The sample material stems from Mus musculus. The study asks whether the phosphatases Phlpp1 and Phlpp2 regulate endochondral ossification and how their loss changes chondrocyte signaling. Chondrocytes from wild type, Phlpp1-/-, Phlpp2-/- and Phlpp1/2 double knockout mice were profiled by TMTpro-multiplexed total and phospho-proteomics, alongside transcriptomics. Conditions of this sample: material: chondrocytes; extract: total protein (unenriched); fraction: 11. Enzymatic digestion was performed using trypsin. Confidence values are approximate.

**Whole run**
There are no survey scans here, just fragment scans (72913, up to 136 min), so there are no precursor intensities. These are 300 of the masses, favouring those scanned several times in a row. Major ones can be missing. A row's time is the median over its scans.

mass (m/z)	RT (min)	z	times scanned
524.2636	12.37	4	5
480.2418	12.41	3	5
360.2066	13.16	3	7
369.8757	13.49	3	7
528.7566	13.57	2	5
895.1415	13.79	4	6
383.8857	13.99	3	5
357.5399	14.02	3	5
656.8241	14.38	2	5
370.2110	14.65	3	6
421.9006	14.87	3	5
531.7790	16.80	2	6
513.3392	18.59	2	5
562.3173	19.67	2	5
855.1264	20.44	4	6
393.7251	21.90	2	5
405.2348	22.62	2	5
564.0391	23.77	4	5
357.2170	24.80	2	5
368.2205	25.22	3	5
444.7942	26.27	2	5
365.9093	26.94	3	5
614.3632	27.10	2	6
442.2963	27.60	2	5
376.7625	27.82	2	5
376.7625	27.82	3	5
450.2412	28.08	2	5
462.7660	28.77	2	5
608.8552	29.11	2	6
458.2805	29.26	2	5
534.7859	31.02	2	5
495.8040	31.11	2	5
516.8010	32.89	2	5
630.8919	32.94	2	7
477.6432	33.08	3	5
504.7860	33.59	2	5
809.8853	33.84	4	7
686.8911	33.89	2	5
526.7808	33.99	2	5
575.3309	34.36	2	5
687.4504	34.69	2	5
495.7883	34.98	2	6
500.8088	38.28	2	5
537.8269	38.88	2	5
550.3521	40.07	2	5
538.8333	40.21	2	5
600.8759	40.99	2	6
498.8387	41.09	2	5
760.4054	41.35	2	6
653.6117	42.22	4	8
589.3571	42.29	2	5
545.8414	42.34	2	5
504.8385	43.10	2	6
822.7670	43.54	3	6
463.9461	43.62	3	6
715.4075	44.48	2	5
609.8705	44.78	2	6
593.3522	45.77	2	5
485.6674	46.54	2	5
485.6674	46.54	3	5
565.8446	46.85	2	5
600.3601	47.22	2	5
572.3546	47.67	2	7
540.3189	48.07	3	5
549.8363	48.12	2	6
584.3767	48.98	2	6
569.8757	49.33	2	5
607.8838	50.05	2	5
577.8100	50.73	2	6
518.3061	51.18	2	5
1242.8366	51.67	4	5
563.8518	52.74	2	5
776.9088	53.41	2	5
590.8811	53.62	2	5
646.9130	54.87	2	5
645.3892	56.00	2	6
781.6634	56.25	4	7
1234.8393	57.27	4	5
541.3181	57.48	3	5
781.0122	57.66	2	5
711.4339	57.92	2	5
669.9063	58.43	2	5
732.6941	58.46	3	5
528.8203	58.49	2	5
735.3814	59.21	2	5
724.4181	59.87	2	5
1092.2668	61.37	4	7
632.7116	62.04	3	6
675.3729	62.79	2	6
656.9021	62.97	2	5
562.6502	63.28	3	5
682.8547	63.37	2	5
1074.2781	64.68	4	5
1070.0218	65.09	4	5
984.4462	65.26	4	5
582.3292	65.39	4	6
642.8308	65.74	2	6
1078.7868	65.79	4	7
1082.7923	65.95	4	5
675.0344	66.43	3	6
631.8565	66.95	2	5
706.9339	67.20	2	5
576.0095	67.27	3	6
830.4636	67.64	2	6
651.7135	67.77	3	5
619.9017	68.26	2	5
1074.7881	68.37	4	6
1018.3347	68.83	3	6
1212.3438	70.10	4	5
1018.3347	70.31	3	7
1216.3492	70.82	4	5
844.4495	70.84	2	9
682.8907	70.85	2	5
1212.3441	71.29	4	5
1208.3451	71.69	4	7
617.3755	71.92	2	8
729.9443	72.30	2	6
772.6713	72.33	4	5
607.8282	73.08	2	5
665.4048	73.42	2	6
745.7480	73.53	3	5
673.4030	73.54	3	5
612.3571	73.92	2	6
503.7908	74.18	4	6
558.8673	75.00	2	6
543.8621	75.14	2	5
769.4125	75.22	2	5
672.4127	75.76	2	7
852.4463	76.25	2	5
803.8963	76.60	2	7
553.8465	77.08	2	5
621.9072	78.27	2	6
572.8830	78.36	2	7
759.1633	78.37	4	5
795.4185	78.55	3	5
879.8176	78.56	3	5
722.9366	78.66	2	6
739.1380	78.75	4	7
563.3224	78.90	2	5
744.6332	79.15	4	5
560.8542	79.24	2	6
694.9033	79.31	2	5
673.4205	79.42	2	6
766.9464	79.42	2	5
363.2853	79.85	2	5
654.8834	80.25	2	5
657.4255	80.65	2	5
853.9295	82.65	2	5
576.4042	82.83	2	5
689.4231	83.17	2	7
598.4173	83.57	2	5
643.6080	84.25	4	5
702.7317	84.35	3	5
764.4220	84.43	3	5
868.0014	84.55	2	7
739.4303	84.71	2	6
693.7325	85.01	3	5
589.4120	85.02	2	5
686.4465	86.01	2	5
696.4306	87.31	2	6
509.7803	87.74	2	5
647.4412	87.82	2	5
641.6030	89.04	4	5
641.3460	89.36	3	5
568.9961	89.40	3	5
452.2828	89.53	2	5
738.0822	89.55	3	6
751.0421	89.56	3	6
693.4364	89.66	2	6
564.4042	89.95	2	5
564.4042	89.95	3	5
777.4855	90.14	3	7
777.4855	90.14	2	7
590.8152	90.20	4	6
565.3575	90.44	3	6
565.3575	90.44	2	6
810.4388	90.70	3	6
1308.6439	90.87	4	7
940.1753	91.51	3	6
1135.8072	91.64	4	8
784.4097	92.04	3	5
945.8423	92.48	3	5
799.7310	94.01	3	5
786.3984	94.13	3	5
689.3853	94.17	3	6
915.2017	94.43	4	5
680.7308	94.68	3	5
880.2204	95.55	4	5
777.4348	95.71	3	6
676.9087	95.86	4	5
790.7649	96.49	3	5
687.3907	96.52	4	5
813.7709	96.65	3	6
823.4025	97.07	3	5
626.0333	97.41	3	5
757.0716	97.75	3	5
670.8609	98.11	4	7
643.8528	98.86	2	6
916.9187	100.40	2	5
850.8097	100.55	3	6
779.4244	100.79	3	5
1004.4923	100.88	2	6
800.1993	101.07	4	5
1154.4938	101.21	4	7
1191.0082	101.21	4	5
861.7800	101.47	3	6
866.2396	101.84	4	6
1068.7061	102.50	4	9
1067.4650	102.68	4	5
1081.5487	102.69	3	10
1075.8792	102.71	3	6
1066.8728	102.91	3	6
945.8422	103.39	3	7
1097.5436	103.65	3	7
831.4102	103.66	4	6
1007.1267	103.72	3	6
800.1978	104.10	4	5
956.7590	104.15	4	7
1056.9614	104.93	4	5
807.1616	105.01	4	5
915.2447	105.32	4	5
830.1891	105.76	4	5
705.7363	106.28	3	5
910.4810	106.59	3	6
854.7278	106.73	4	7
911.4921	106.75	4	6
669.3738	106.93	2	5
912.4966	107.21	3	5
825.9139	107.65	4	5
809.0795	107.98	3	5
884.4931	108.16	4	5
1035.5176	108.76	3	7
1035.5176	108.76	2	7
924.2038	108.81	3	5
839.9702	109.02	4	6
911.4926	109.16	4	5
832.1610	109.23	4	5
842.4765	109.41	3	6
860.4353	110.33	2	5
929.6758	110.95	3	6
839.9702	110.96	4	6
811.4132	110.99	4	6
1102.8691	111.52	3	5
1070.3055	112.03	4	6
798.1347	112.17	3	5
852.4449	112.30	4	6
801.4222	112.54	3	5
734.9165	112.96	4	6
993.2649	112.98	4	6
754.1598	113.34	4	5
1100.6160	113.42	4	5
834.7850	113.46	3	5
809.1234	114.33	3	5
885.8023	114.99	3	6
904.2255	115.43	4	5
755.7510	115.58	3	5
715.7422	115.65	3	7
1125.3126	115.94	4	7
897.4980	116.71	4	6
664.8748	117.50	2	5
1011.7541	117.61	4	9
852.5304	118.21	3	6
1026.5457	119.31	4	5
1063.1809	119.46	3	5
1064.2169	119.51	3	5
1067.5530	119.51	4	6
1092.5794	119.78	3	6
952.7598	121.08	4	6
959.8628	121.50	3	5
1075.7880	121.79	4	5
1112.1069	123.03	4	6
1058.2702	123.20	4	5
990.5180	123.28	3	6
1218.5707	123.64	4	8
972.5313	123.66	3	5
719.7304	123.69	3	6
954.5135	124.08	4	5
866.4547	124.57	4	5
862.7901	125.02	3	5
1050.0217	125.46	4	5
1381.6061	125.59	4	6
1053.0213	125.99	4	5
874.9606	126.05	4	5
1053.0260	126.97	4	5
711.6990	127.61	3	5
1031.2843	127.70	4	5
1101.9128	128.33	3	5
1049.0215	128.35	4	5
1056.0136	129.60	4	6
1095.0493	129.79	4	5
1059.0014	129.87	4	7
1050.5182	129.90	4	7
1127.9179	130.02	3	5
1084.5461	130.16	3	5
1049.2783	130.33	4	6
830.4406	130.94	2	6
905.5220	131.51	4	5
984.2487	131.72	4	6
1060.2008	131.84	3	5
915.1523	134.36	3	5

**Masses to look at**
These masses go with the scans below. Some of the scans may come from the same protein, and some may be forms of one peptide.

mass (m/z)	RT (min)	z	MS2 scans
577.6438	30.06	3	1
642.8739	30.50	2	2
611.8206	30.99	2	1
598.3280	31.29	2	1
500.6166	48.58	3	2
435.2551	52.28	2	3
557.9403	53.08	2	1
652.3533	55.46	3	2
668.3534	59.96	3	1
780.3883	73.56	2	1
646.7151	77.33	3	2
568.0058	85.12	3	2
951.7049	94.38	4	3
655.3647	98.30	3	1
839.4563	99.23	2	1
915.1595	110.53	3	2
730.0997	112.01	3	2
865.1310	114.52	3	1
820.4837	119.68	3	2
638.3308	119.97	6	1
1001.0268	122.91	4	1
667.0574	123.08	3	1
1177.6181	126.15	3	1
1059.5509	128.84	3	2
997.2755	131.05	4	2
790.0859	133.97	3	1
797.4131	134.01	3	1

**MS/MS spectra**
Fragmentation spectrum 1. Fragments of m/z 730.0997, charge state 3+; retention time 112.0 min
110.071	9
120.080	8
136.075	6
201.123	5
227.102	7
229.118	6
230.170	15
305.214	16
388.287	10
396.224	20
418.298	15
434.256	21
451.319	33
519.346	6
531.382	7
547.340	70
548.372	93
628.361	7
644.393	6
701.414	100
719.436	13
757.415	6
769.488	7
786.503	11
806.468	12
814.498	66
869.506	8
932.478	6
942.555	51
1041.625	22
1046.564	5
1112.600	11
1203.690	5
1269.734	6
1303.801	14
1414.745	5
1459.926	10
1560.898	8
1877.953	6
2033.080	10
Rank 1: [+304.2071]-ELPGLQVLDLSGNPK[+304.2071] (99%)
From: Tsukushi (Tsku, Q8CBR6)
Peak assignments: 201.123 internal-LS, 229.118 internal-LD, 305.214 cleaved tag, 396.224 internal-PGLQ, 434.256 b1, 451.319 y1, 519.346 a2, 547.340 b2, 548.372 y2, 644.393 b3, 701.414 b4, 719.436 y4, 786.503 a5, 806.468 y5, 814.498 b5, 869.506 y14-17^2+, 942.555 b6, 1041.625 b7, 1269.734 b9

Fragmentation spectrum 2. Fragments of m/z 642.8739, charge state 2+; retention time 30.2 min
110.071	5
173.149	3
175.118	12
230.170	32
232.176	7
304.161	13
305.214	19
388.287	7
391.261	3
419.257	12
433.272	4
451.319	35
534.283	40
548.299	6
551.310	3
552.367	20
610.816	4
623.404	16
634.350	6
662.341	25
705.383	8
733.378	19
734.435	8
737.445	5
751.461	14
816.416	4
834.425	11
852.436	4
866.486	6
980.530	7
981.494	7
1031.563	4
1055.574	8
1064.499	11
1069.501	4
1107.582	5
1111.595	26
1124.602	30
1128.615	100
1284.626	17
Rank 1: [+304.2071]-QDGGATK[+304.2071] (99%)
From: Ribosome quality control complex subunit TCF25 (Tcf25, Q8R3L2)
Peak assignments: 305.214 cleaved tag, 433.272 b1, 451.319 y1, 548.299 b2, 552.367 y2, 623.404 y3, 634.350 a4, 662.341 b4, 705.383 a5, 733.378 b5, 737.445 y5, 816.416 b6-18, 834.425 b6

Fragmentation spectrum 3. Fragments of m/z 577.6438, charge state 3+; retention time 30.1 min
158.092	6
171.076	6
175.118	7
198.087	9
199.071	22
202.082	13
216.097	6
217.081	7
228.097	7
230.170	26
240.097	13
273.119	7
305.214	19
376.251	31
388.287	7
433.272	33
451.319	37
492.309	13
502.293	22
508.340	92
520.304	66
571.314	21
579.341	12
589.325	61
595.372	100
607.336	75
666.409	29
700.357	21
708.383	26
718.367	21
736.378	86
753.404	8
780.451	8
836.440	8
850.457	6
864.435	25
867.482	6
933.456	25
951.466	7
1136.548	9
Rank 1: [+304.2071]-AGSSEQSNASGK[+304.2071] (99%)
From: Ribosome quality control complex subunit TCF25 (Tcf25, Q8R3L2)
Peak assignments: 198.087 internal-QS-18, 199.071 internal-SE-18, 202.082 internal-SN, 216.097 internal-QS, 217.081 internal-SE, 273.119 internal-SNA, 305.214 cleaved tag, 376.251 b1, 433.272 b2, 451.319 y1, 492.309 a3, 502.293 b3-18, 508.340 y2, 520.304 b3, 579.341 a4, 589.325 b4-18, 595.372 y3, 607.336 b4, 666.409 y4, 708.383 a5, 718.367 b5-18, 736.378 b5, 780.451 y5, 836.440 a6, 850.457 y6-17, 864.435 b6, 867.482 y6, 933.456 b7-18, 951.466 b7, 1136.548 b9

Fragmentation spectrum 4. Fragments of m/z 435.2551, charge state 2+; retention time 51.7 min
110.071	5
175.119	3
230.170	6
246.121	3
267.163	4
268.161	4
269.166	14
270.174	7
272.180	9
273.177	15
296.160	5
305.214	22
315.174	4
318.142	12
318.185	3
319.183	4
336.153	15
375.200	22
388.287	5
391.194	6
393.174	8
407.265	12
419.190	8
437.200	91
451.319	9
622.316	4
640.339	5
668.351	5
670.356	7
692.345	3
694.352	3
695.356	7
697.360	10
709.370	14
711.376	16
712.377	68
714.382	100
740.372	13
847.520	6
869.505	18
Rank 1: no reliable match

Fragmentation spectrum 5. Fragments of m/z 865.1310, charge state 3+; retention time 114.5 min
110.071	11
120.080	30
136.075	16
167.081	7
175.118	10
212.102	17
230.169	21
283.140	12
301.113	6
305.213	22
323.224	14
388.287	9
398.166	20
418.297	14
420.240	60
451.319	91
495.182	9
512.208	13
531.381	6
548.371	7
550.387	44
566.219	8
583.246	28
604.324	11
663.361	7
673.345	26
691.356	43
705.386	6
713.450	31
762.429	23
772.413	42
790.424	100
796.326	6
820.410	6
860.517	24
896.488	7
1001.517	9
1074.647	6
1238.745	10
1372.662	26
Rank 1: [+304.2071]-DPSSVPNADNAFTLFYVK[+304.2071] (99%)
From: Conserved oligomeric Golgi complex subunit 3 (Cog3, Q8CI04)
Peak assignments: 120.080 immonium F, 136.075 immonium Y, 212.102 internal-PN, 283.140 internal-PNA, 301.113 internal-NAD, 305.213 cleaved tag, 398.166 internal-PNAD, 420.240 b1, 451.319 y1, 512.208 internal-PNADN, 550.387 y2, 583.246 internal-PNADNA, 604.324 b3, 663.361 a4, 673.345 b4-18, 691.356 b4, 713.450 y3, 762.429 a5, 772.413 b5-18, 790.424 b5, 860.517 y4, 1001.517 b7, 1074.647 y6, 1372.662 b11

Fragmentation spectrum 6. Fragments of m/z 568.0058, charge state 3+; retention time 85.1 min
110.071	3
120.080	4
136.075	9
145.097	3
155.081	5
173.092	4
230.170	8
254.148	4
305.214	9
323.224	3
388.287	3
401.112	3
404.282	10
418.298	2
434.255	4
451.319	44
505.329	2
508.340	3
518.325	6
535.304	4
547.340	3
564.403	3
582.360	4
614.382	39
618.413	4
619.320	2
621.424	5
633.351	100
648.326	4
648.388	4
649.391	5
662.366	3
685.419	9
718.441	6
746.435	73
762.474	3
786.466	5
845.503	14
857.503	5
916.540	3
Rank 1: [+304.2071]-VNDLVATAYK[+304.2071] (99%)
From: Conserved oligomeric Golgi complex subunit 3 (Cog3, Q8CI04)
Peak assignments: 136.075 immonium Y, 145.097 internal-AT-28, 155.081 internal-AT-18, 173.092 internal-AT, 305.214 cleaved tag, 404.282 b1, 451.319 y1, 518.325 b2, 614.382 y2, 633.351 b3, 685.419 y3, 718.441 a4, 746.435 b4, 786.466 y4, 845.503 b5, 857.503 y5, 916.540 b6

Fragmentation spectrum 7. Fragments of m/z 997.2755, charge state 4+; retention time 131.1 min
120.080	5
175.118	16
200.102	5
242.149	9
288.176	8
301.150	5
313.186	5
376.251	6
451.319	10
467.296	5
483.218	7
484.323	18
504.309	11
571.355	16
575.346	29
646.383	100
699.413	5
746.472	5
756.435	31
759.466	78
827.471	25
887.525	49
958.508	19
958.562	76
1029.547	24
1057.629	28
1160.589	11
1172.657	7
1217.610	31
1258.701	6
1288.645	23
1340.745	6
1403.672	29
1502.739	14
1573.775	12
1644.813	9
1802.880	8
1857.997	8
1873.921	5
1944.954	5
Rank 1: [+304.2071]-AQAALQAVN[+0.9840]SVQSGNLALAASAAAVDAGMAMAGQSPVLR (70%); [+304.2071]-AQAALQAVNSVQSGN[+0.9840]LALAASAAAVDAGMAMAGQSPVLR (25%)
The peaks do not settle the modification site.
From: Polypyrimidine tract-binding protein 1 (Ptbp1, P17225)
Peak assignments, assuming the first: 175.118 y1, 200.102 internal-QA, 242.149 internal-LQ, 301.150 internal-AASA, 313.186 internal-ALQ, 376.251 b1, 467.296 y4-17, 484.323 y4, 504.309 b2, 571.355 y5, 575.346 b3, 646.383 b4, 699.413 y6, 756.435 y7, 759.466 b5, 827.471 y8, 887.525 b6, 958.508 y9, 958.562 b7, 1029.547 y10, 1057.629 b8, 1160.589 y11, 1172.657 b9, 1217.610 y12, 1288.645 y13, 1340.745 b11-18, 1403.672 y14, 1502.739 y15, 1573.775 y16, 1644.813 y17, 1802.880 y19, 1857.997 b16, 1873.921 y20, 1944.954 y21

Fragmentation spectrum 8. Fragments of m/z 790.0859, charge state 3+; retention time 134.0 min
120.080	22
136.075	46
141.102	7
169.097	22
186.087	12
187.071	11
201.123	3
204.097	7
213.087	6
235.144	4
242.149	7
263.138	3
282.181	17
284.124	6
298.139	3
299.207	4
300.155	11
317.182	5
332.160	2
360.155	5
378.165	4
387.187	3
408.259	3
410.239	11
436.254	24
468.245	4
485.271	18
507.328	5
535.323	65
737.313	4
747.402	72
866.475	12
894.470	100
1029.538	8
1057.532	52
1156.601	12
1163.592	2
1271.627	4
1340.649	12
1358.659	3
Rank 1: [+304.2071]-MVPDFYVDSIADLLPALQG (99%)
From: Glycerol-3-phosphate phosphatase (Pgp, Q8CHP8)
Peak assignments: 120.080 immonium F, 136.075 immonium Y, 141.102 internal-PA-28, 169.097 internal-PA, 186.087 y2-18, 187.071 y2-17, 201.123 internal-SI, 204.097 y2, 213.087 internal-PD, 235.144 internal-YV-28, 242.149 internal-LQ, 263.138 internal-YV, 282.181 internal-LPA, 300.155 y3-17, 317.182 y3, 360.155 internal-PDF, 378.165 internal-YVD, 387.187 internal-DSIA, 408.259 a1, 410.239 internal-PALQ, 436.254 b1, 468.245 y5-17, 485.271 y5, 507.328 a2, 535.323 b2, 737.313 internal-PDFYVD, 747.402 b4, 866.475 a5, 894.470 b5, 1029.538 a6, 1057.532 b6, 1156.601 b7, 1271.627 b8, 1340.649 b9-18, 1358.659 b9

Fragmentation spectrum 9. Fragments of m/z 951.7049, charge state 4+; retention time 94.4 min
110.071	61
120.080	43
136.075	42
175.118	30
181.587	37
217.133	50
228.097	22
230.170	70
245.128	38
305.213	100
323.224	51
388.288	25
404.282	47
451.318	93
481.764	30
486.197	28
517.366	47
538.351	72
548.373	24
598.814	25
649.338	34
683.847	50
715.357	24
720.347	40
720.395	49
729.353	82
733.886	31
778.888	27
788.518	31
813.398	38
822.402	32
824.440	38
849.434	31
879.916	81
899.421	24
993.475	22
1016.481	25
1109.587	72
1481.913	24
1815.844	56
Rank 1: [+304.2071]-RGSDELFSTC[+57.0215]VSN[+0.9840]GPFIMSSSASAANGNDSK[+304.2071] selected as M+1 (85%); none of these (15%)
From: Polypyrimidine tract-binding protein 1 (Ptbp1, P17225)
Peak assignments: 120.080 immonium F, 217.133 internal-PF-28, 245.128 internal-PF, 305.213 cleaved tag, 451.318 y1, 481.764 b6^2+, 538.351 y2, 598.814 b8^2+, 649.338 b9^2+, 720.347 b10-18^2+, 720.395 b4, 729.353 b10^2+, 778.888 b11^2+, 813.398 b12-18^2+, 822.402 b12^2+, 824.440 y5, 849.434 b5, 879.916 b13^2+, 899.421 b14-18^2+, 1109.587 b7, 1815.844 b14

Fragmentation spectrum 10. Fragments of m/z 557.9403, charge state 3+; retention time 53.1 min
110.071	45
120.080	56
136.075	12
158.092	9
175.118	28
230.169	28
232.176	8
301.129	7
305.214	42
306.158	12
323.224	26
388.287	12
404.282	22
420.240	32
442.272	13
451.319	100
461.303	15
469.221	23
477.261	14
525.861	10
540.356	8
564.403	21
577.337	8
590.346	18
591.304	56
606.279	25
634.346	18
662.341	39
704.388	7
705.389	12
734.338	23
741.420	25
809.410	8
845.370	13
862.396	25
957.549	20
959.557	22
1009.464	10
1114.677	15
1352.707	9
Rank 1: [+304.2071]-N[+0.9840]GNAFQQHYMR selected as M+1 (90%)
From: Pogo transposable element with ZNF domain (Pogz, Q8BZH4)
Peak assignments: 110.071 immonium H, 120.080 immonium F, 136.075 immonium Y, 158.092 y1-17, 175.118 y1, 301.129 internal-HY, 305.214 cleaved tag, 306.158 y2, 420.240 b1, 469.221 y3, 477.261 b2, 591.304 b3, 606.279 y4, 634.346 a4, 662.341 b4, 734.338 y5, 809.410 b5, 845.370 y6-17, 862.396 y6, 1009.464 y7

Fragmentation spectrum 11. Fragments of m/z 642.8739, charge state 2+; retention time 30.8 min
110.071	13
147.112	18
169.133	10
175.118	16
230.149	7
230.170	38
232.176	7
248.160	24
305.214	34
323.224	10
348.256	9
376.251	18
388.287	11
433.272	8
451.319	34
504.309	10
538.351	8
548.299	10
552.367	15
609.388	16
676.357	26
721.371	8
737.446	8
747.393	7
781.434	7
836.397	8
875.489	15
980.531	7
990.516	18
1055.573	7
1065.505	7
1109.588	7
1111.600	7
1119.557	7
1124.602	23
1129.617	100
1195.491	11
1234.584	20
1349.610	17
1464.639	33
The same precursor as scan 2. The peaks in common include scan 2's b1, b2, y1, y2 and y5.
Rank 1: [+304.2071]-QDGGATK[+304.2071] (60%); [+304.2071]-AQGDASK[+304.2071] (15%); [+304.2071]-QDGAGTK[+304.2071] (5%); none of these (20%)
From: Ribosome quality control complex subunit TCF25 (Tcf25, Q8R3L2), if the peptide is right
Peak assignments, assuming the first: 305.214 cleaved tag, 433.272 b1, 451.319 y1, 548.299 b2, 552.367 y2, 737.446 y5

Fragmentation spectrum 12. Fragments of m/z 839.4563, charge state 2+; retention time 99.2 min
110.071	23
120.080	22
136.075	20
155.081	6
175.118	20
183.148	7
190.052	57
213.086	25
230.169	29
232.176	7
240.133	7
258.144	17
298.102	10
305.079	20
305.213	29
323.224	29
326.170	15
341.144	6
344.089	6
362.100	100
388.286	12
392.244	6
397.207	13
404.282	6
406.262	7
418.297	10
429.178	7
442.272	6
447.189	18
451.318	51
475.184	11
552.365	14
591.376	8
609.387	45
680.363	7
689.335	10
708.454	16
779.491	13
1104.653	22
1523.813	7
Rank 1: [+42.0106]-M[+15.9949]DGIVPDIAVGTK[+304.2071] (99%)
From: Polypyrimidine tract-binding protein 1 (Ptbp1, P17225)
Peak assignments: 190.052 b1, 213.086 internal-PD, 240.133 internal-VGT-18, 258.144 internal-VGT, 298.102 b3-64, 305.079 b2, 305.213 cleaved tag, 326.170 internal-PDI, 344.089 b3-18, 362.100 b3, 397.207 internal-PDIA, 447.189 a4, 451.318 y1, 475.184 b4, 552.365 y2, 591.376 y3-18, 609.387 y3, 708.454 y4, 779.491 y5, 1104.653 y8

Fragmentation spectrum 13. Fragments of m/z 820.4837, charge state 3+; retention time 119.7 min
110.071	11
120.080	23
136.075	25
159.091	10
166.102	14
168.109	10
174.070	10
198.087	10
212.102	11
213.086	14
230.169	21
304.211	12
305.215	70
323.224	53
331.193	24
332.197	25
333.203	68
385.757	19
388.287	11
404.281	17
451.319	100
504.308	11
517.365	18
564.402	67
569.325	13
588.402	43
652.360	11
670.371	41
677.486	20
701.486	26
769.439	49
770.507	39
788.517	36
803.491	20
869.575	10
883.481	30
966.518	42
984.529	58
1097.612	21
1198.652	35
Rank 1: [+304.2071]-TYTVNTLQTLTNQLLK[+304.2071] (99%)
From: Conserved oligomeric Golgi complex subunit 3 (Cog3, Q8CI04)
Peak assignments: 136.075 immonium Y, 305.215 cleaved tag, 451.319 y1, 564.402 y2, 569.325 b2, 652.360 b3-18, 670.371 b3, 677.486 y3, 769.439 b4, 788.517 y4-17, 883.481 b5, 966.518 b6-18, 984.529 b6, 1097.612 b7

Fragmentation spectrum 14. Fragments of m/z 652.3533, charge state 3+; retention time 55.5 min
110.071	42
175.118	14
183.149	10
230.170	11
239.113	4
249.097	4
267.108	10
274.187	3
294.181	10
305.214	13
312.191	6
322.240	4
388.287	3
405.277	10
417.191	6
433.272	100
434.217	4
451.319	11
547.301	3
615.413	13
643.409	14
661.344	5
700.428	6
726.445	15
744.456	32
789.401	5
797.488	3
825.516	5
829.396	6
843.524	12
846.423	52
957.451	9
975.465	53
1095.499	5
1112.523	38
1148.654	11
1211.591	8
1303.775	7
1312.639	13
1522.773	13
Rank 1: [+304.2071]-QPITVHEGQNIC[+57.0215]VR (99%)
From: Protein arginine N-methyltransferase 5 (Prmt5, Q8CIG8)
Peak assignments: 110.071 immonium H, 175.118 y1, 239.113 internal-HE-28, 249.097 internal-HE-18, 267.108 internal-HE, 274.187 y2, 294.181 internal-PIT-18, 305.214 cleaved tag, 312.191 internal-PIT, 405.277 a1, 417.191 y3-17, 433.272 b1, 434.217 y3, 547.301 y4, 615.413 a3, 643.409 b3, 661.344 y5, 726.445 b4-18, 744.456 b4, 789.401 y6, 825.516 b5-18, 829.396 y7-17, 843.524 b5, 846.423 y7, 957.451 y8-18, 975.465 y8, 1095.499 y9-17, 1112.523 y9, 1211.591 y10, 1312.639 y11, 1522.773 y13

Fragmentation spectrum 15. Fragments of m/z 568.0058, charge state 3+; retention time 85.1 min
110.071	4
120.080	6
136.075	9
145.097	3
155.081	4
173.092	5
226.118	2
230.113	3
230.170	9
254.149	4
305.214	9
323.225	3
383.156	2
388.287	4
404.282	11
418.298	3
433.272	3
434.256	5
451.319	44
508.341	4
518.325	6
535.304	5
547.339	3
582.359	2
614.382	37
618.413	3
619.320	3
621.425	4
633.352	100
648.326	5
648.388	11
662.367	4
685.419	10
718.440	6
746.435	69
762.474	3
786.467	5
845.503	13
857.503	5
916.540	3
The same precursor as scan 6 and at about the same time. Shared peaks include scan 6's b4, b5, b6, y1, y2, y3, y4 and y5.
Rank 1: [+304.2071]-VNDLVATAYK[+304.2071] (99%)
From: Conserved oligomeric Golgi complex subunit 3 (Cog3, Q8CI04)
Peak assignments: 136.075 immonium Y, 145.097 internal-AT-28, 155.081 internal-AT-18, 173.092 internal-AT, 305.214 cleaved tag, 404.282 b1, 451.319 y1, 518.325 b2, 614.382 y2, 633.352 b3, 685.419 y3, 718.440 a4, 746.435 b4, 786.467 y4, 845.503 b5, 857.503 y5, 916.540 b6

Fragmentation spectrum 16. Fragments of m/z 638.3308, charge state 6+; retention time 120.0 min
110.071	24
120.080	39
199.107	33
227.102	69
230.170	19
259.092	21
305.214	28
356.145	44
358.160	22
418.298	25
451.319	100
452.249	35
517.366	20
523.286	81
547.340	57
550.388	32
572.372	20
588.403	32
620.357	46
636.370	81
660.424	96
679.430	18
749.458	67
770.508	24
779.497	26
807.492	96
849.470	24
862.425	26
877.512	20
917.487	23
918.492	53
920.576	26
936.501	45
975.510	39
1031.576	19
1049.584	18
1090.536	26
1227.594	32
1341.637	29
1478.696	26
Rank 1: [+304.2071]-M[+15.9949]ALIQMGSVEEAVQALIELHNHDLGENHHLR (90%)
From: Polypyrimidine tract-binding protein 1 (Ptbp1, P17225)
Peak assignments: 110.071 immonium H, 305.214 cleaved tag, 358.160 internal-VEE, 452.249 b1, 523.286 b2, 572.372 b3-64, 636.370 b3, 749.458 b4, 862.425 y7, 877.512 b5, 975.510 y8, 1090.536 y9, 1227.594 y10, 1341.637 y11, 1478.696 y12

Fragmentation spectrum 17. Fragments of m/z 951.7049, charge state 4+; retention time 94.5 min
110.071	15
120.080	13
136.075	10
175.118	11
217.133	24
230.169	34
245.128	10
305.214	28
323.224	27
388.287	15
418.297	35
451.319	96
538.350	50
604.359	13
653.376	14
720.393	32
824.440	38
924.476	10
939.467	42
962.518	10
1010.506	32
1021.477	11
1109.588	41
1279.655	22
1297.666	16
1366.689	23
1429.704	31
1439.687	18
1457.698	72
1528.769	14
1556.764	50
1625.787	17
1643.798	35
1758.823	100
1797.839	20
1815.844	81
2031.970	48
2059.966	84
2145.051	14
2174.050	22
Rank 1: [+304.2071]-RGSDELFSTC[+57.0215]VSNGPFIMSSSASAAN[+0.9840]GNDSK[+304.2071] selected as M+1 (90%)
From: Polypyrimidine tract-binding protein 1 (Ptbp1, P17225)
Peak assignments: 120.080 immonium F, 217.133 internal-PF-28, 245.128 internal-PF, 305.214 cleaved tag, 451.319 y1, 538.350 y2, 653.376 y3, 720.393 b4, 824.440 y5, 939.467 y6, 962.518 b6, 1010.506 y7, 1021.477 b16-17^2+, 1109.588 b7, 1279.655 b9-18, 1297.666 b9, 1429.704 a10, 1439.687 b10-18, 1457.698 b10, 1528.769 a11, 1556.764 b11, 1625.787 b12-18, 1643.798 b12, 1797.839 b14-17

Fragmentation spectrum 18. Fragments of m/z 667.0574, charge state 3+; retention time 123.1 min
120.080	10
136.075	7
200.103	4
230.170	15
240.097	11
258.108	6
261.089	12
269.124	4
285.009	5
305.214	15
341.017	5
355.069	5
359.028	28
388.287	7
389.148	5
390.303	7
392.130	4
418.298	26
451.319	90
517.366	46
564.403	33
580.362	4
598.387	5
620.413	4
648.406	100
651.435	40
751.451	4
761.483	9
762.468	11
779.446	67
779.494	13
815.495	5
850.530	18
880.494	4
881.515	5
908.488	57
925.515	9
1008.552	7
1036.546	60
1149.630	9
Rank 1: [+304.2071]-LVMMEQIAQSLK[+304.2071] (99%)
From: Conserved oligomeric Golgi complex subunit 3 (Cog3, Q8CI04)
Peak assignments: 200.103 internal-AQ, 240.097 internal-EQ-18, 258.108 internal-EQ, 261.089 internal-ME, 305.214 cleaved tag, 389.148 internal-MEQ, 390.303 a1, 392.130 internal-MME, 418.298 b1, 451.319 y1, 517.366 b2, 564.403 y2, 620.413 a3, 648.406 b3, 651.435 y3, 751.451 a4, 761.483 y4-18, 762.468 y4-17, 779.446 b4, 779.494 y4, 850.530 y5, 880.494 a5, 908.488 b5, 1008.552 a6, 1036.546 b6, 1149.630 b7

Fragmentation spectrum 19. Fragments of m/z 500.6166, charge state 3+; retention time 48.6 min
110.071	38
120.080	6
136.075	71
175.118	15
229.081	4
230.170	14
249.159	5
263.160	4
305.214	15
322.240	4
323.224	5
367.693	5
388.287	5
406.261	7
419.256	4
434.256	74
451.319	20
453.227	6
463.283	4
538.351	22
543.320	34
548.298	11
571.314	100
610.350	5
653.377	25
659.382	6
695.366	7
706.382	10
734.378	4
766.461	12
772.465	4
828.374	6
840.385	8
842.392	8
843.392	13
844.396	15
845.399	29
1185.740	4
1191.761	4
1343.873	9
Rank 1: [+304.2071]-EHYLDSK[+304.2071] (99%)
From: Conserved oligomeric Golgi complex subunit 3 (Cog3, Q8CI04)
Peak assignments: 110.071 immonium H, 136.075 immonium Y, 305.214 cleaved tag, 367.693 b3^2+, 406.261 a1, 434.256 b1, 451.319 y1, 538.351 y2, 543.320 a2, 571.314 b2, 653.377 y3, 706.382 a3, 734.378 b3, 766.461 y4

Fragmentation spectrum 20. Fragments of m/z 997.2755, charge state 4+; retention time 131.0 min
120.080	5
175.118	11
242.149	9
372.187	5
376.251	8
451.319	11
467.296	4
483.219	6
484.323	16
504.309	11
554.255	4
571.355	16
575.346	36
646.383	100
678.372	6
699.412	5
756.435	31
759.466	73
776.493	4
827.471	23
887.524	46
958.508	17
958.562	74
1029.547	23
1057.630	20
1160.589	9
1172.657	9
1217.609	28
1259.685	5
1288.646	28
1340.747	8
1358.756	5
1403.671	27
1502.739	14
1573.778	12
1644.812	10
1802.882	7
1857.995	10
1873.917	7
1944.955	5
Rank 1: [+304.2071]-AQAALQAVN[+0.9840]SVQSGNLALAASAAAVDAGMAMAGQSPVLR (99%)
From: Polypyrimidine tract-binding protein 1 (Ptbp1, P17225)
Peak assignments: 175.118 y1, 242.149 internal-LQ, 372.187 internal-VQSG, 376.251 b1, 467.296 y4-17, 484.323 y4, 504.309 b2, 571.355 y5, 575.346 b3, 646.383 b4, 699.412 y6, 756.435 y7, 759.466 b5, 827.471 y8, 887.524 b6, 958.508 y9, 958.562 b7, 1029.547 y10, 1057.630 b8, 1160.589 y11, 1172.657 b9, 1217.609 y12, 1259.685 b10, 1288.646 y13, 1340.747 b11-18, 1358.756 b11, 1403.671 y14, 1502.739 y15, 1573.778 y16, 1644.812 y17, 1802.882 y19, 1857.995 b16, 1873.917 y20, 1944.955 y21

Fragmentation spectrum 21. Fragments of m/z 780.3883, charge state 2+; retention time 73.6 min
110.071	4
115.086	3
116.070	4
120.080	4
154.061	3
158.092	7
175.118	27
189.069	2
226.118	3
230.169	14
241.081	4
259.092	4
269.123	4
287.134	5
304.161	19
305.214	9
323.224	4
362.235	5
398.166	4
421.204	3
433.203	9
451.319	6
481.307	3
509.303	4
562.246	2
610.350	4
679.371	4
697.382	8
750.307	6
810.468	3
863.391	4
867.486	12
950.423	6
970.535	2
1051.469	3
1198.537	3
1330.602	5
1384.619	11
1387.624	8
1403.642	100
Rank 1: [+304.2071]-GFTSLGMEEER (99%)
From: Conserved oligomeric Golgi complex subunit 3 (Cog3, Q8CI04)
Peak assignments: 120.080 immonium F, 158.092 y1-17, 175.118 y1, 189.069 internal-GM, 241.081 internal-EE-18, 259.092 internal-EE, 287.134 y2-17, 304.161 y2, 305.214 cleaved tag, 362.235 b1, 433.203 y3, 481.307 a2, 509.303 b2, 562.246 y4, 610.350 b3, 679.371 b4-18, 697.382 b4, 750.307 y6, 810.468 b5, 863.391 y7, 867.486 b6, 950.423 y8, 1051.469 y9, 1198.537 y10

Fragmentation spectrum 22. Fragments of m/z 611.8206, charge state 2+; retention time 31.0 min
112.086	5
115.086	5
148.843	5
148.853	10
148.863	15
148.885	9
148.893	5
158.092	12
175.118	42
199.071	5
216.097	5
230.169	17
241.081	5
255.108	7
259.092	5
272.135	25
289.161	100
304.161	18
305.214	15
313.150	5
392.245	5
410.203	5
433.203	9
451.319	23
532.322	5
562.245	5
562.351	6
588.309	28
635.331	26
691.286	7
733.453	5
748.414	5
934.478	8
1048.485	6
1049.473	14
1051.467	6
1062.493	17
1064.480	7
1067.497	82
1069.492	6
Rank 1: [+304.2071]-SQDLADNR (99%)
From: Kinetochore protein Nuf2 (Nuf2, Q99P69)
Peak assignments: 112.086 immonium R-17, 158.092 y1-17, 175.118 y1, 272.135 y2-17, 289.161 y2, 305.214 cleaved tag, 392.245 b1, 588.309 y5, 635.331 b3, 748.414 b4, 934.478 b6

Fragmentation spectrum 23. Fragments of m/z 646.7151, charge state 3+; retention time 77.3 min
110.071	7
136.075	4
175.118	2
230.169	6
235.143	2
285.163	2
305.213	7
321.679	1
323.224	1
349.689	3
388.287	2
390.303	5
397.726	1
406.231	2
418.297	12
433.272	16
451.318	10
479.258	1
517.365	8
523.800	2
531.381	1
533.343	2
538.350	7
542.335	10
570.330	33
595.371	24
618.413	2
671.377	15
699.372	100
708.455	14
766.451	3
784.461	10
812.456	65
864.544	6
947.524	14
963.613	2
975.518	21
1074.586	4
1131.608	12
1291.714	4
Rank 1: [+304.2071]-QHELYVGVLGSK[+304.2071] (99%)
From: N(G),N(G)-dimethylarginine dimethylaminohydrolase 1 (Ddah1, Q9CWS0)
Peak assignments: 110.071 immonium H, 136.075 immonium Y, 305.213 cleaved tag, 397.726 b4-18^2+, 433.272 b1, 451.318 y1, 479.258 b5-18^2+, 538.350 y2, 542.335 a2, 570.330 b2, 595.371 y3, 671.377 a3, 699.372 b3, 708.455 y4, 784.461 a4, 812.456 b4, 864.544 y6, 947.524 a5, 963.613 y7, 975.518 b5, 1074.586 b6, 1131.608 b7

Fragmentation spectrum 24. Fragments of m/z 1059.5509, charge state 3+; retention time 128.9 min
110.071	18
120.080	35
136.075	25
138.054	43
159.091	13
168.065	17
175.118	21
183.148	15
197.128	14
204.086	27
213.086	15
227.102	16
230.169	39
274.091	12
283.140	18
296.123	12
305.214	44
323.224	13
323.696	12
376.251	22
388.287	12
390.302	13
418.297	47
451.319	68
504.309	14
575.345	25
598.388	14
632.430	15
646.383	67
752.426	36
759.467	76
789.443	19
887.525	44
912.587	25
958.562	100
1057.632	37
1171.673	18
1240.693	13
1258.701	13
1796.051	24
Relative to scan 20, the neutral mass is about 809.44 Da lighter. Recurring here: that scan's b1, b2, b3, b4, b5, b6, b7 and b8.
Rank 1: [+304.2071]-AQAALQAVNSVQSGNLALAASAAAVDAGMAM (90%)
From: Polypyrimidine tract-binding protein 1 (Ptbp1, P17225)
Peak assignments: 305.214 cleaved tag, 376.251 b1, 504.309 b2, 575.345 b3, 646.383 b4, 759.467 b5, 887.525 b6, 958.562 b7, 1057.632 b8, 1171.673 b9, 1240.693 b10-18, 1258.701 b10

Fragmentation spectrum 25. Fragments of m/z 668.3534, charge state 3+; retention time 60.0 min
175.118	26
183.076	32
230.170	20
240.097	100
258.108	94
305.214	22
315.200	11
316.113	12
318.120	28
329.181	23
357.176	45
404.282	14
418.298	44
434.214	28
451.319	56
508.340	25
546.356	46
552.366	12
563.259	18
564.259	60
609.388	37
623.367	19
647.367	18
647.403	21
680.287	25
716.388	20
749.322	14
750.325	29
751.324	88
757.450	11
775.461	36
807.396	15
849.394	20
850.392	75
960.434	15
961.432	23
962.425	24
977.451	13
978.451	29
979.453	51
Rank 1: [+304.2071]-LQTQMDQDEGTK[+304.2071] selected as M+1 (99%)
From: Conserved oligomeric Golgi complex subunit 3 (Cog3, Q8CI04)
Peak assignments: 305.214 cleaved tag, 418.298 b1, 451.319 y1, 546.356 b2, 552.366 y2, 609.388 y3, 647.403 b3, 757.450 b4-18, 775.461 b4

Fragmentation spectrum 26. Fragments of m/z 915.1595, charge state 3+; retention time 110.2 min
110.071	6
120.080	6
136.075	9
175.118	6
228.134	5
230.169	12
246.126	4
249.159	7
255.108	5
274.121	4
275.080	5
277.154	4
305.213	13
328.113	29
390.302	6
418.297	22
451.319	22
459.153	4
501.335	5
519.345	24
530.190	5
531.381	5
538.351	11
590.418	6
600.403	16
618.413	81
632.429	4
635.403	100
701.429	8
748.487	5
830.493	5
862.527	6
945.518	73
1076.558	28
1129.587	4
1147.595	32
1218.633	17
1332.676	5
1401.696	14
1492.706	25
Rank 1: [+304.2071]-LTVPDDMAANC[+57.0215]IYLNIPSK[+304.2071] (99%)
From: N(G),N(G)-dimethylarginine dimethylaminohydrolase 1 (Ddah1, Q9CWS0)
Peak assignments: 136.075 immonium Y, 228.134 internal-LN, 246.126 internal-C[+57.0215]I-28, 249.159 internal-IY-28, 274.121 internal-C[+57.0215]I, 275.080 internal-NC[+57.0215], 277.154 internal-IY, 305.213 cleaved tag, 328.113 internal-PDD, 390.302 a1, 418.297 b1, 451.319 y1, 459.153 internal-PDDM, 501.335 b2-18, 519.345 b2, 530.190 internal-PDDMA, 538.351 y2, 590.418 a3, 600.403 b3-18, 618.413 b3, 635.403 y3, 748.487 y4, 830.493 b5, 862.527 y5, 945.518 b6, 1076.558 b7, 1129.587 b8-18, 1147.595 b8, 1218.633 b9, 1332.676 b10, 1492.706 b11

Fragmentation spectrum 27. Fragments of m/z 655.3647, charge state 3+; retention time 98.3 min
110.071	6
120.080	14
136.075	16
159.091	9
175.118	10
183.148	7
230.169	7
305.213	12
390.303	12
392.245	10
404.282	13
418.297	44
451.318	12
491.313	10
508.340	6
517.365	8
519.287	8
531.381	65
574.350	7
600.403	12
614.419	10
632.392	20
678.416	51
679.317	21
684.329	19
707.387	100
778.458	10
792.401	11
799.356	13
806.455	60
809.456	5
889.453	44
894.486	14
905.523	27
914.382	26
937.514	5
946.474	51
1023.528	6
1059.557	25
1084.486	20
Rank 1: [+304.2071]-SVTDVVIGPLC[+57.0215]TSVGR (99%)
From: Caveolin-2 (Cav2, Q9WVC3)
Peak assignments: 175.118 y1, 305.213 cleaved tag, 392.245 b1, 491.313 b2, 519.287 y5, 574.350 b3-18, 679.317 y6, 707.387 b4, 778.458 a5, 792.401 y7, 806.455 b5, 889.453 y8, 905.523 b6, 946.474 y9, 1059.557 y10

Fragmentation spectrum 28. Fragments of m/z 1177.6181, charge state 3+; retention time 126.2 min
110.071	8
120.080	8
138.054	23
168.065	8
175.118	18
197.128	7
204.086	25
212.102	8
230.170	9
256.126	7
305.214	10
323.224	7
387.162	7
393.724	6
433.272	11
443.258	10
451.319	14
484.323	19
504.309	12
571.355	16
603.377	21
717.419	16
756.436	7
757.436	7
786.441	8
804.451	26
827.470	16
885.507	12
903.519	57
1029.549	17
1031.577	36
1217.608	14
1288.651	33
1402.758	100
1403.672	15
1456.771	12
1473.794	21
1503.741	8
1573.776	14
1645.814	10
Compared with scan 20, this peptide measures about 455.24 Da lighter. Shared peaks include scan 20's y5, y7, y8, y10, y12, y13, y14 and y16. Moved by the same mass: that scan's b9 to 717.419 (b4 here), b10 to 804.451 (b5 here), b11 to 903.519 (b6 here), b16 to 1402.758 (b11 here).
Rank 1: [+304.2071]-QAVNSVQSGNLALAASAAAVDAGMAMAGQSPVLR (99%)
From: Polypyrimidine tract-binding protein 1 (Ptbp1, P17225)
Peak assignments: 175.118 y1, 197.128 internal-PV, 305.214 cleaved tag, 387.162 internal-QSGN, 433.272 b1, 484.323 y4, 504.309 b2, 571.355 y5, 603.377 b3, 717.419 b4, 756.436 y7, 786.441 b5-18, 804.451 b5, 827.470 y8, 885.507 b6-18, 903.519 b6, 1029.549 y10, 1031.577 b7, 1217.608 y12, 1288.651 y13, 1402.758 b11, 1403.672 y14, 1456.771 b12-17, 1473.794 b12, 1573.776 y16

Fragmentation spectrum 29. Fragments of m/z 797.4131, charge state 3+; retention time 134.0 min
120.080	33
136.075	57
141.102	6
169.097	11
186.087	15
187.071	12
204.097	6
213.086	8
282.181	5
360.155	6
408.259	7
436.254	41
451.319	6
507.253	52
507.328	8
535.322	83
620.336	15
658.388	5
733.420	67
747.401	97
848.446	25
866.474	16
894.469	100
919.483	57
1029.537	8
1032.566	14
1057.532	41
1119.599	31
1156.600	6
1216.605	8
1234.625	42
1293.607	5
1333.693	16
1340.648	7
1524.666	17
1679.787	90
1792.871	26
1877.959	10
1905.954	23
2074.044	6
Relative to scan 8, this peptide measures about 21.98 Da heavier. The peaks in common include that scan's b1, b2, b4, b5, b6, b7 and y2.
Rank 1: [+304.2071]-MVPDFYVDSIADLLPALQG with a sodium ion in place of a proton (+21.982 Da); the site is not settled (90%)
From: Glycerol-3-phosphate phosphatase (Pgp, Q8CHP8)
Peak assignments: 120.080 immonium F, 136.075 immonium Y, 141.102 internal-PA-28, 169.097 internal-PA, 186.087 y2-18, 187.071 y2-17, 204.097 y2, 213.086 internal-PD, 282.181 internal-LPA, 360.155 internal-PDF, 408.259 a1, 436.254 b1, 507.328 a2, 535.322 b2, 747.401 b4, 848.446 y8, 866.474 a5, 894.469 b5, 919.483 y9, 1029.537 a6, 1032.566 y10, 1057.532 b6, 1119.599 y11, 1156.600 b7, 1216.605 y12-18, 1234.625 y12, 1333.693 y13, 1340.648 b9-18, 1679.787 b12, 1792.871 b13, 1877.959 a14, 1905.954 b14, 2074.044 b16

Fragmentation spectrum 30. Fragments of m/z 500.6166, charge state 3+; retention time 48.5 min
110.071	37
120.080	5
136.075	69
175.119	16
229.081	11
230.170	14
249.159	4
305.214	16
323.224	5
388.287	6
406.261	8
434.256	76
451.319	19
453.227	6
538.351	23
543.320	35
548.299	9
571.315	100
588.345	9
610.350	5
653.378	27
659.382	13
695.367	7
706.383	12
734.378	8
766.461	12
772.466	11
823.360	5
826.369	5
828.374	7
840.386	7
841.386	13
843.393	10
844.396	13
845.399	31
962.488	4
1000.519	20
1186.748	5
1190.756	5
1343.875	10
The same precursor as scan 19 and at about the same time. Shared peaks include that scan's b1, b2, b3, y1, y2, y3 and y4.
Rank 1: [+304.2071]-EHYLDSK[+304.2071] (99%)
From: Conserved oligomeric Golgi complex subunit 3 (Cog3, Q8CI04)
Peak assignments: 110.071 immonium H, 136.075 immonium Y, 305.214 cleaved tag, 406.261 a1, 434.256 b1, 451.319 y1, 538.351 y2, 543.320 a2, 571.315 b2, 653.378 y3, 706.383 a3, 734.378 b3, 766.461 y4, 962.488 b5

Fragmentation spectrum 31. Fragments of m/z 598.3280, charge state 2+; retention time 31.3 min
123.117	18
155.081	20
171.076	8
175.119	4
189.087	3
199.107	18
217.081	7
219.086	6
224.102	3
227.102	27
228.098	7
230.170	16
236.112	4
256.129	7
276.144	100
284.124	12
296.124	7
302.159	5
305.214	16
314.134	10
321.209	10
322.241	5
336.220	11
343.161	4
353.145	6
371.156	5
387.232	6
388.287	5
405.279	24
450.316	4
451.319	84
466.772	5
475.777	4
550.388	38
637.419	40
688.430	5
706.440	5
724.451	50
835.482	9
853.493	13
Rank 1: TSGPESSVK[+304.2071] (99%)
From: Pogo transposable element with ZNF domain (Pogz, Q8BZH4)
Peak assignments: 155.081 internal-GP, 171.076 b2-18, 189.087 b2, 199.107 internal-PE-28, 217.081 internal-ES, 227.102 internal-PE, 228.098 b3-18, 284.124 internal-GPE, 296.124 internal-PES-18, 305.214 cleaved tag, 314.134 internal-PES, 343.161 b4, 371.156 internal-SGPE, 451.319 y1, 466.772 y6-18^2+, 475.777 y6^2+, 550.388 y2, 637.419 y3, 706.440 y4-18, 724.451 y4, 835.482 y5-18, 853.493 y5

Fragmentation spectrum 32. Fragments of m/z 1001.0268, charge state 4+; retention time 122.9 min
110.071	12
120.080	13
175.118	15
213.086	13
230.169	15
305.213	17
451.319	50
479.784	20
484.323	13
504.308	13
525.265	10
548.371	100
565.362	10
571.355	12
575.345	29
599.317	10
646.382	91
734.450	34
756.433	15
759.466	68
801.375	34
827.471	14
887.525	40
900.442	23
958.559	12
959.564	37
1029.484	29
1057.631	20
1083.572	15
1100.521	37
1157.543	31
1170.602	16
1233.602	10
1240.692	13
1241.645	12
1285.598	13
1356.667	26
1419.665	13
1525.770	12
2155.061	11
Rank 1: [+304.2071]-AQAALQAVNSVQSGNLALAASAAAVDAGMAM[+15.9949]AGQSPVLR (50%); [+304.2071]-AQAALQAVNSVQSGNLALAASAAAVDAGM[+15.9949]AMAGQSPVLR (40%)
The peaks do not settle the modification site.
From: Polypyrimidine tract-binding protein 1 (Ptbp1, P17225)
Peak assignments, assuming the first: 175.118 y1, 305.213 cleaved tag, 484.323 y4, 504.308 b2, 571.355 y5, 575.345 b3, 646.382 b4, 756.433 y7, 759.466 b5, 827.471 y8, 887.525 b6, 958.559 b7, 1057.631 b8, 1233.602 y12, 1240.692 b10-18, 1419.665 y14, 1525.770 y16-64

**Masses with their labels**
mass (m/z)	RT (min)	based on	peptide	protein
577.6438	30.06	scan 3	[+304.2071]-AGSSEQSNASGK[+304.2071]	Tcf25
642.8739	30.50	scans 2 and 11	[+304.2071]-QDGGATK[+304.2071]	Tcf25
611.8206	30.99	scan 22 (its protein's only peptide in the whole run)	[+304.2071]-SQDLADNR	Nuf2 (rests on one peptide)
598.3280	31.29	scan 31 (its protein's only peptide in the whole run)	TSGPESSVK[+304.2071]	Pogz (rests on one peptide)
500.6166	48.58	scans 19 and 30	[+304.2071]-EHYLDSK[+304.2071]	Cog3
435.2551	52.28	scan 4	unknown	-
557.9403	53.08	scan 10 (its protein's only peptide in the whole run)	[+304.2071]-N[+0.9840]GNAFQQHYMR selected as M+1	Pogz (rests on one peptide)
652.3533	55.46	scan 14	[+304.2071]-QPITVHEGQNIC[+57.0215]VR	Prmt5
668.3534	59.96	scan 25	[+304.2071]-LQTQMDQDEGTK[+304.2071] selected as M+1	Cog3
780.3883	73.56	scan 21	[+304.2071]-GFTSLGMEEER	Cog3
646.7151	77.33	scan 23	[+304.2071]-QHELYVGVLGSK[+304.2071]	Ddah1
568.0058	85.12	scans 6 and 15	[+304.2071]-VNDLVATAYK[+304.2071]	Cog3
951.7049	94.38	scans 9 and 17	[+304.2071]-RGSDELFSTC[+57.0215]VSNGPFIMSSSASAAN[+0.9840]GNDSK[+304.2071] selected as M+1	Ptbp1
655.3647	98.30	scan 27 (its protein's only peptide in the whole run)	[+304.2071]-SVTDVVIGPLC[+57.0215]TSVGR	Cav2 (rests on one peptide)
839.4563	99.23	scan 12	[+42.0106]-M[+15.9949]DGIVPDIAVGTK[+304.2071]	Ptbp1
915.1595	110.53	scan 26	[+304.2071]-LTVPDDMAANC[+57.0215]IYLNIPSK[+304.2071]	Ddah1
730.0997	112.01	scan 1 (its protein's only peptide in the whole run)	[+304.2071]-ELPGLQVLDLSGNPK[+304.2071]	Tsku (rests on one peptide)
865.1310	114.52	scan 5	[+304.2071]-DPSSVPNADNAFTLFYVK[+304.2071]	Cog3
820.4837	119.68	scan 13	[+304.2071]-TYTVNTLQTLTNQLLK[+304.2071]	Cog3
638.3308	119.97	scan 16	[+304.2071]-M[+15.9949]ALIQMGSVEEAVQALIELHNHDLGENHHLR	Ptbp1
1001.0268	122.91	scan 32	[+304.2071]-AQAALQAVNSVQSGNLALAASAAAVDAGMAM[+15.9949]AGQSPVLR (site uncertain)	Ptbp1
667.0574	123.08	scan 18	[+304.2071]-LVMMEQIAQSLK[+304.2071]	Cog3
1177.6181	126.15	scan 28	[+304.2071]-QAVNSVQSGNLALAASAAAVDAGMAMAGQSPVLR	Ptbp1
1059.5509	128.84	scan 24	[+304.2071]-AQAALQAVNSVQSGNLALAASAAAVDAGMAM	Ptbp1
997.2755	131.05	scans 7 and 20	[+304.2071]-AQAALQAVN[+0.9840]SVQSGNLALAASAAAVDAGMAMAGQSPVLR	Ptbp1
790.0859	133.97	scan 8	[+304.2071]-MVPDFYVDSIADLLPALQG	Pgp
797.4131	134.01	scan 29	[+304.2071]-MVPDFYVDSIADLLPALQG with a sodium ion in place of a proton (+21.982 Da) (unlocalised)	Pgp

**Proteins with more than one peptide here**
- Scans 2 and 3: 2 peptides of Ribosome quality control complex subunit TCF25 (Tcf25, Q8R3L2). These scans cover residues 106-124 of its 676 residues. Scan 11 may belong here too.
- Scans 5, 6, 13, 15, 18, 19, 21, 25 and 30: 7 peptides of Conserved oligomeric Golgi complex subunit 3 (Cog3, Q8CI04). These scans cover residues 83-93, 107-118, 257-272, 274-291, 484-495, 672-678 and 738-747 of its 820 residues.
- Scans 7, 9, 12, 16, 17, 20, 24, 28 and 32: 6 peptides of Polypyrimidine tract-binding protein 1 (Ptbp1, P17225). These scans cover residues 1-44, 146-184 and 517-547 of its 555 residues.
- Scans 10 and 31: 2 peptides of Pogo transposable element with ZNF domain (Pogz, Q8BZH4). These scans cover residues 348-356 and 627-637 of its 1409 residues.
- Scans 23 and 26: 2 peptides of N(G),N(G)-dimethylarginine dimethylaminohydrolase 1 (Ddah1, Q9CWS0). These scans cover residues 46-57 and 212-230 of its 285 residues.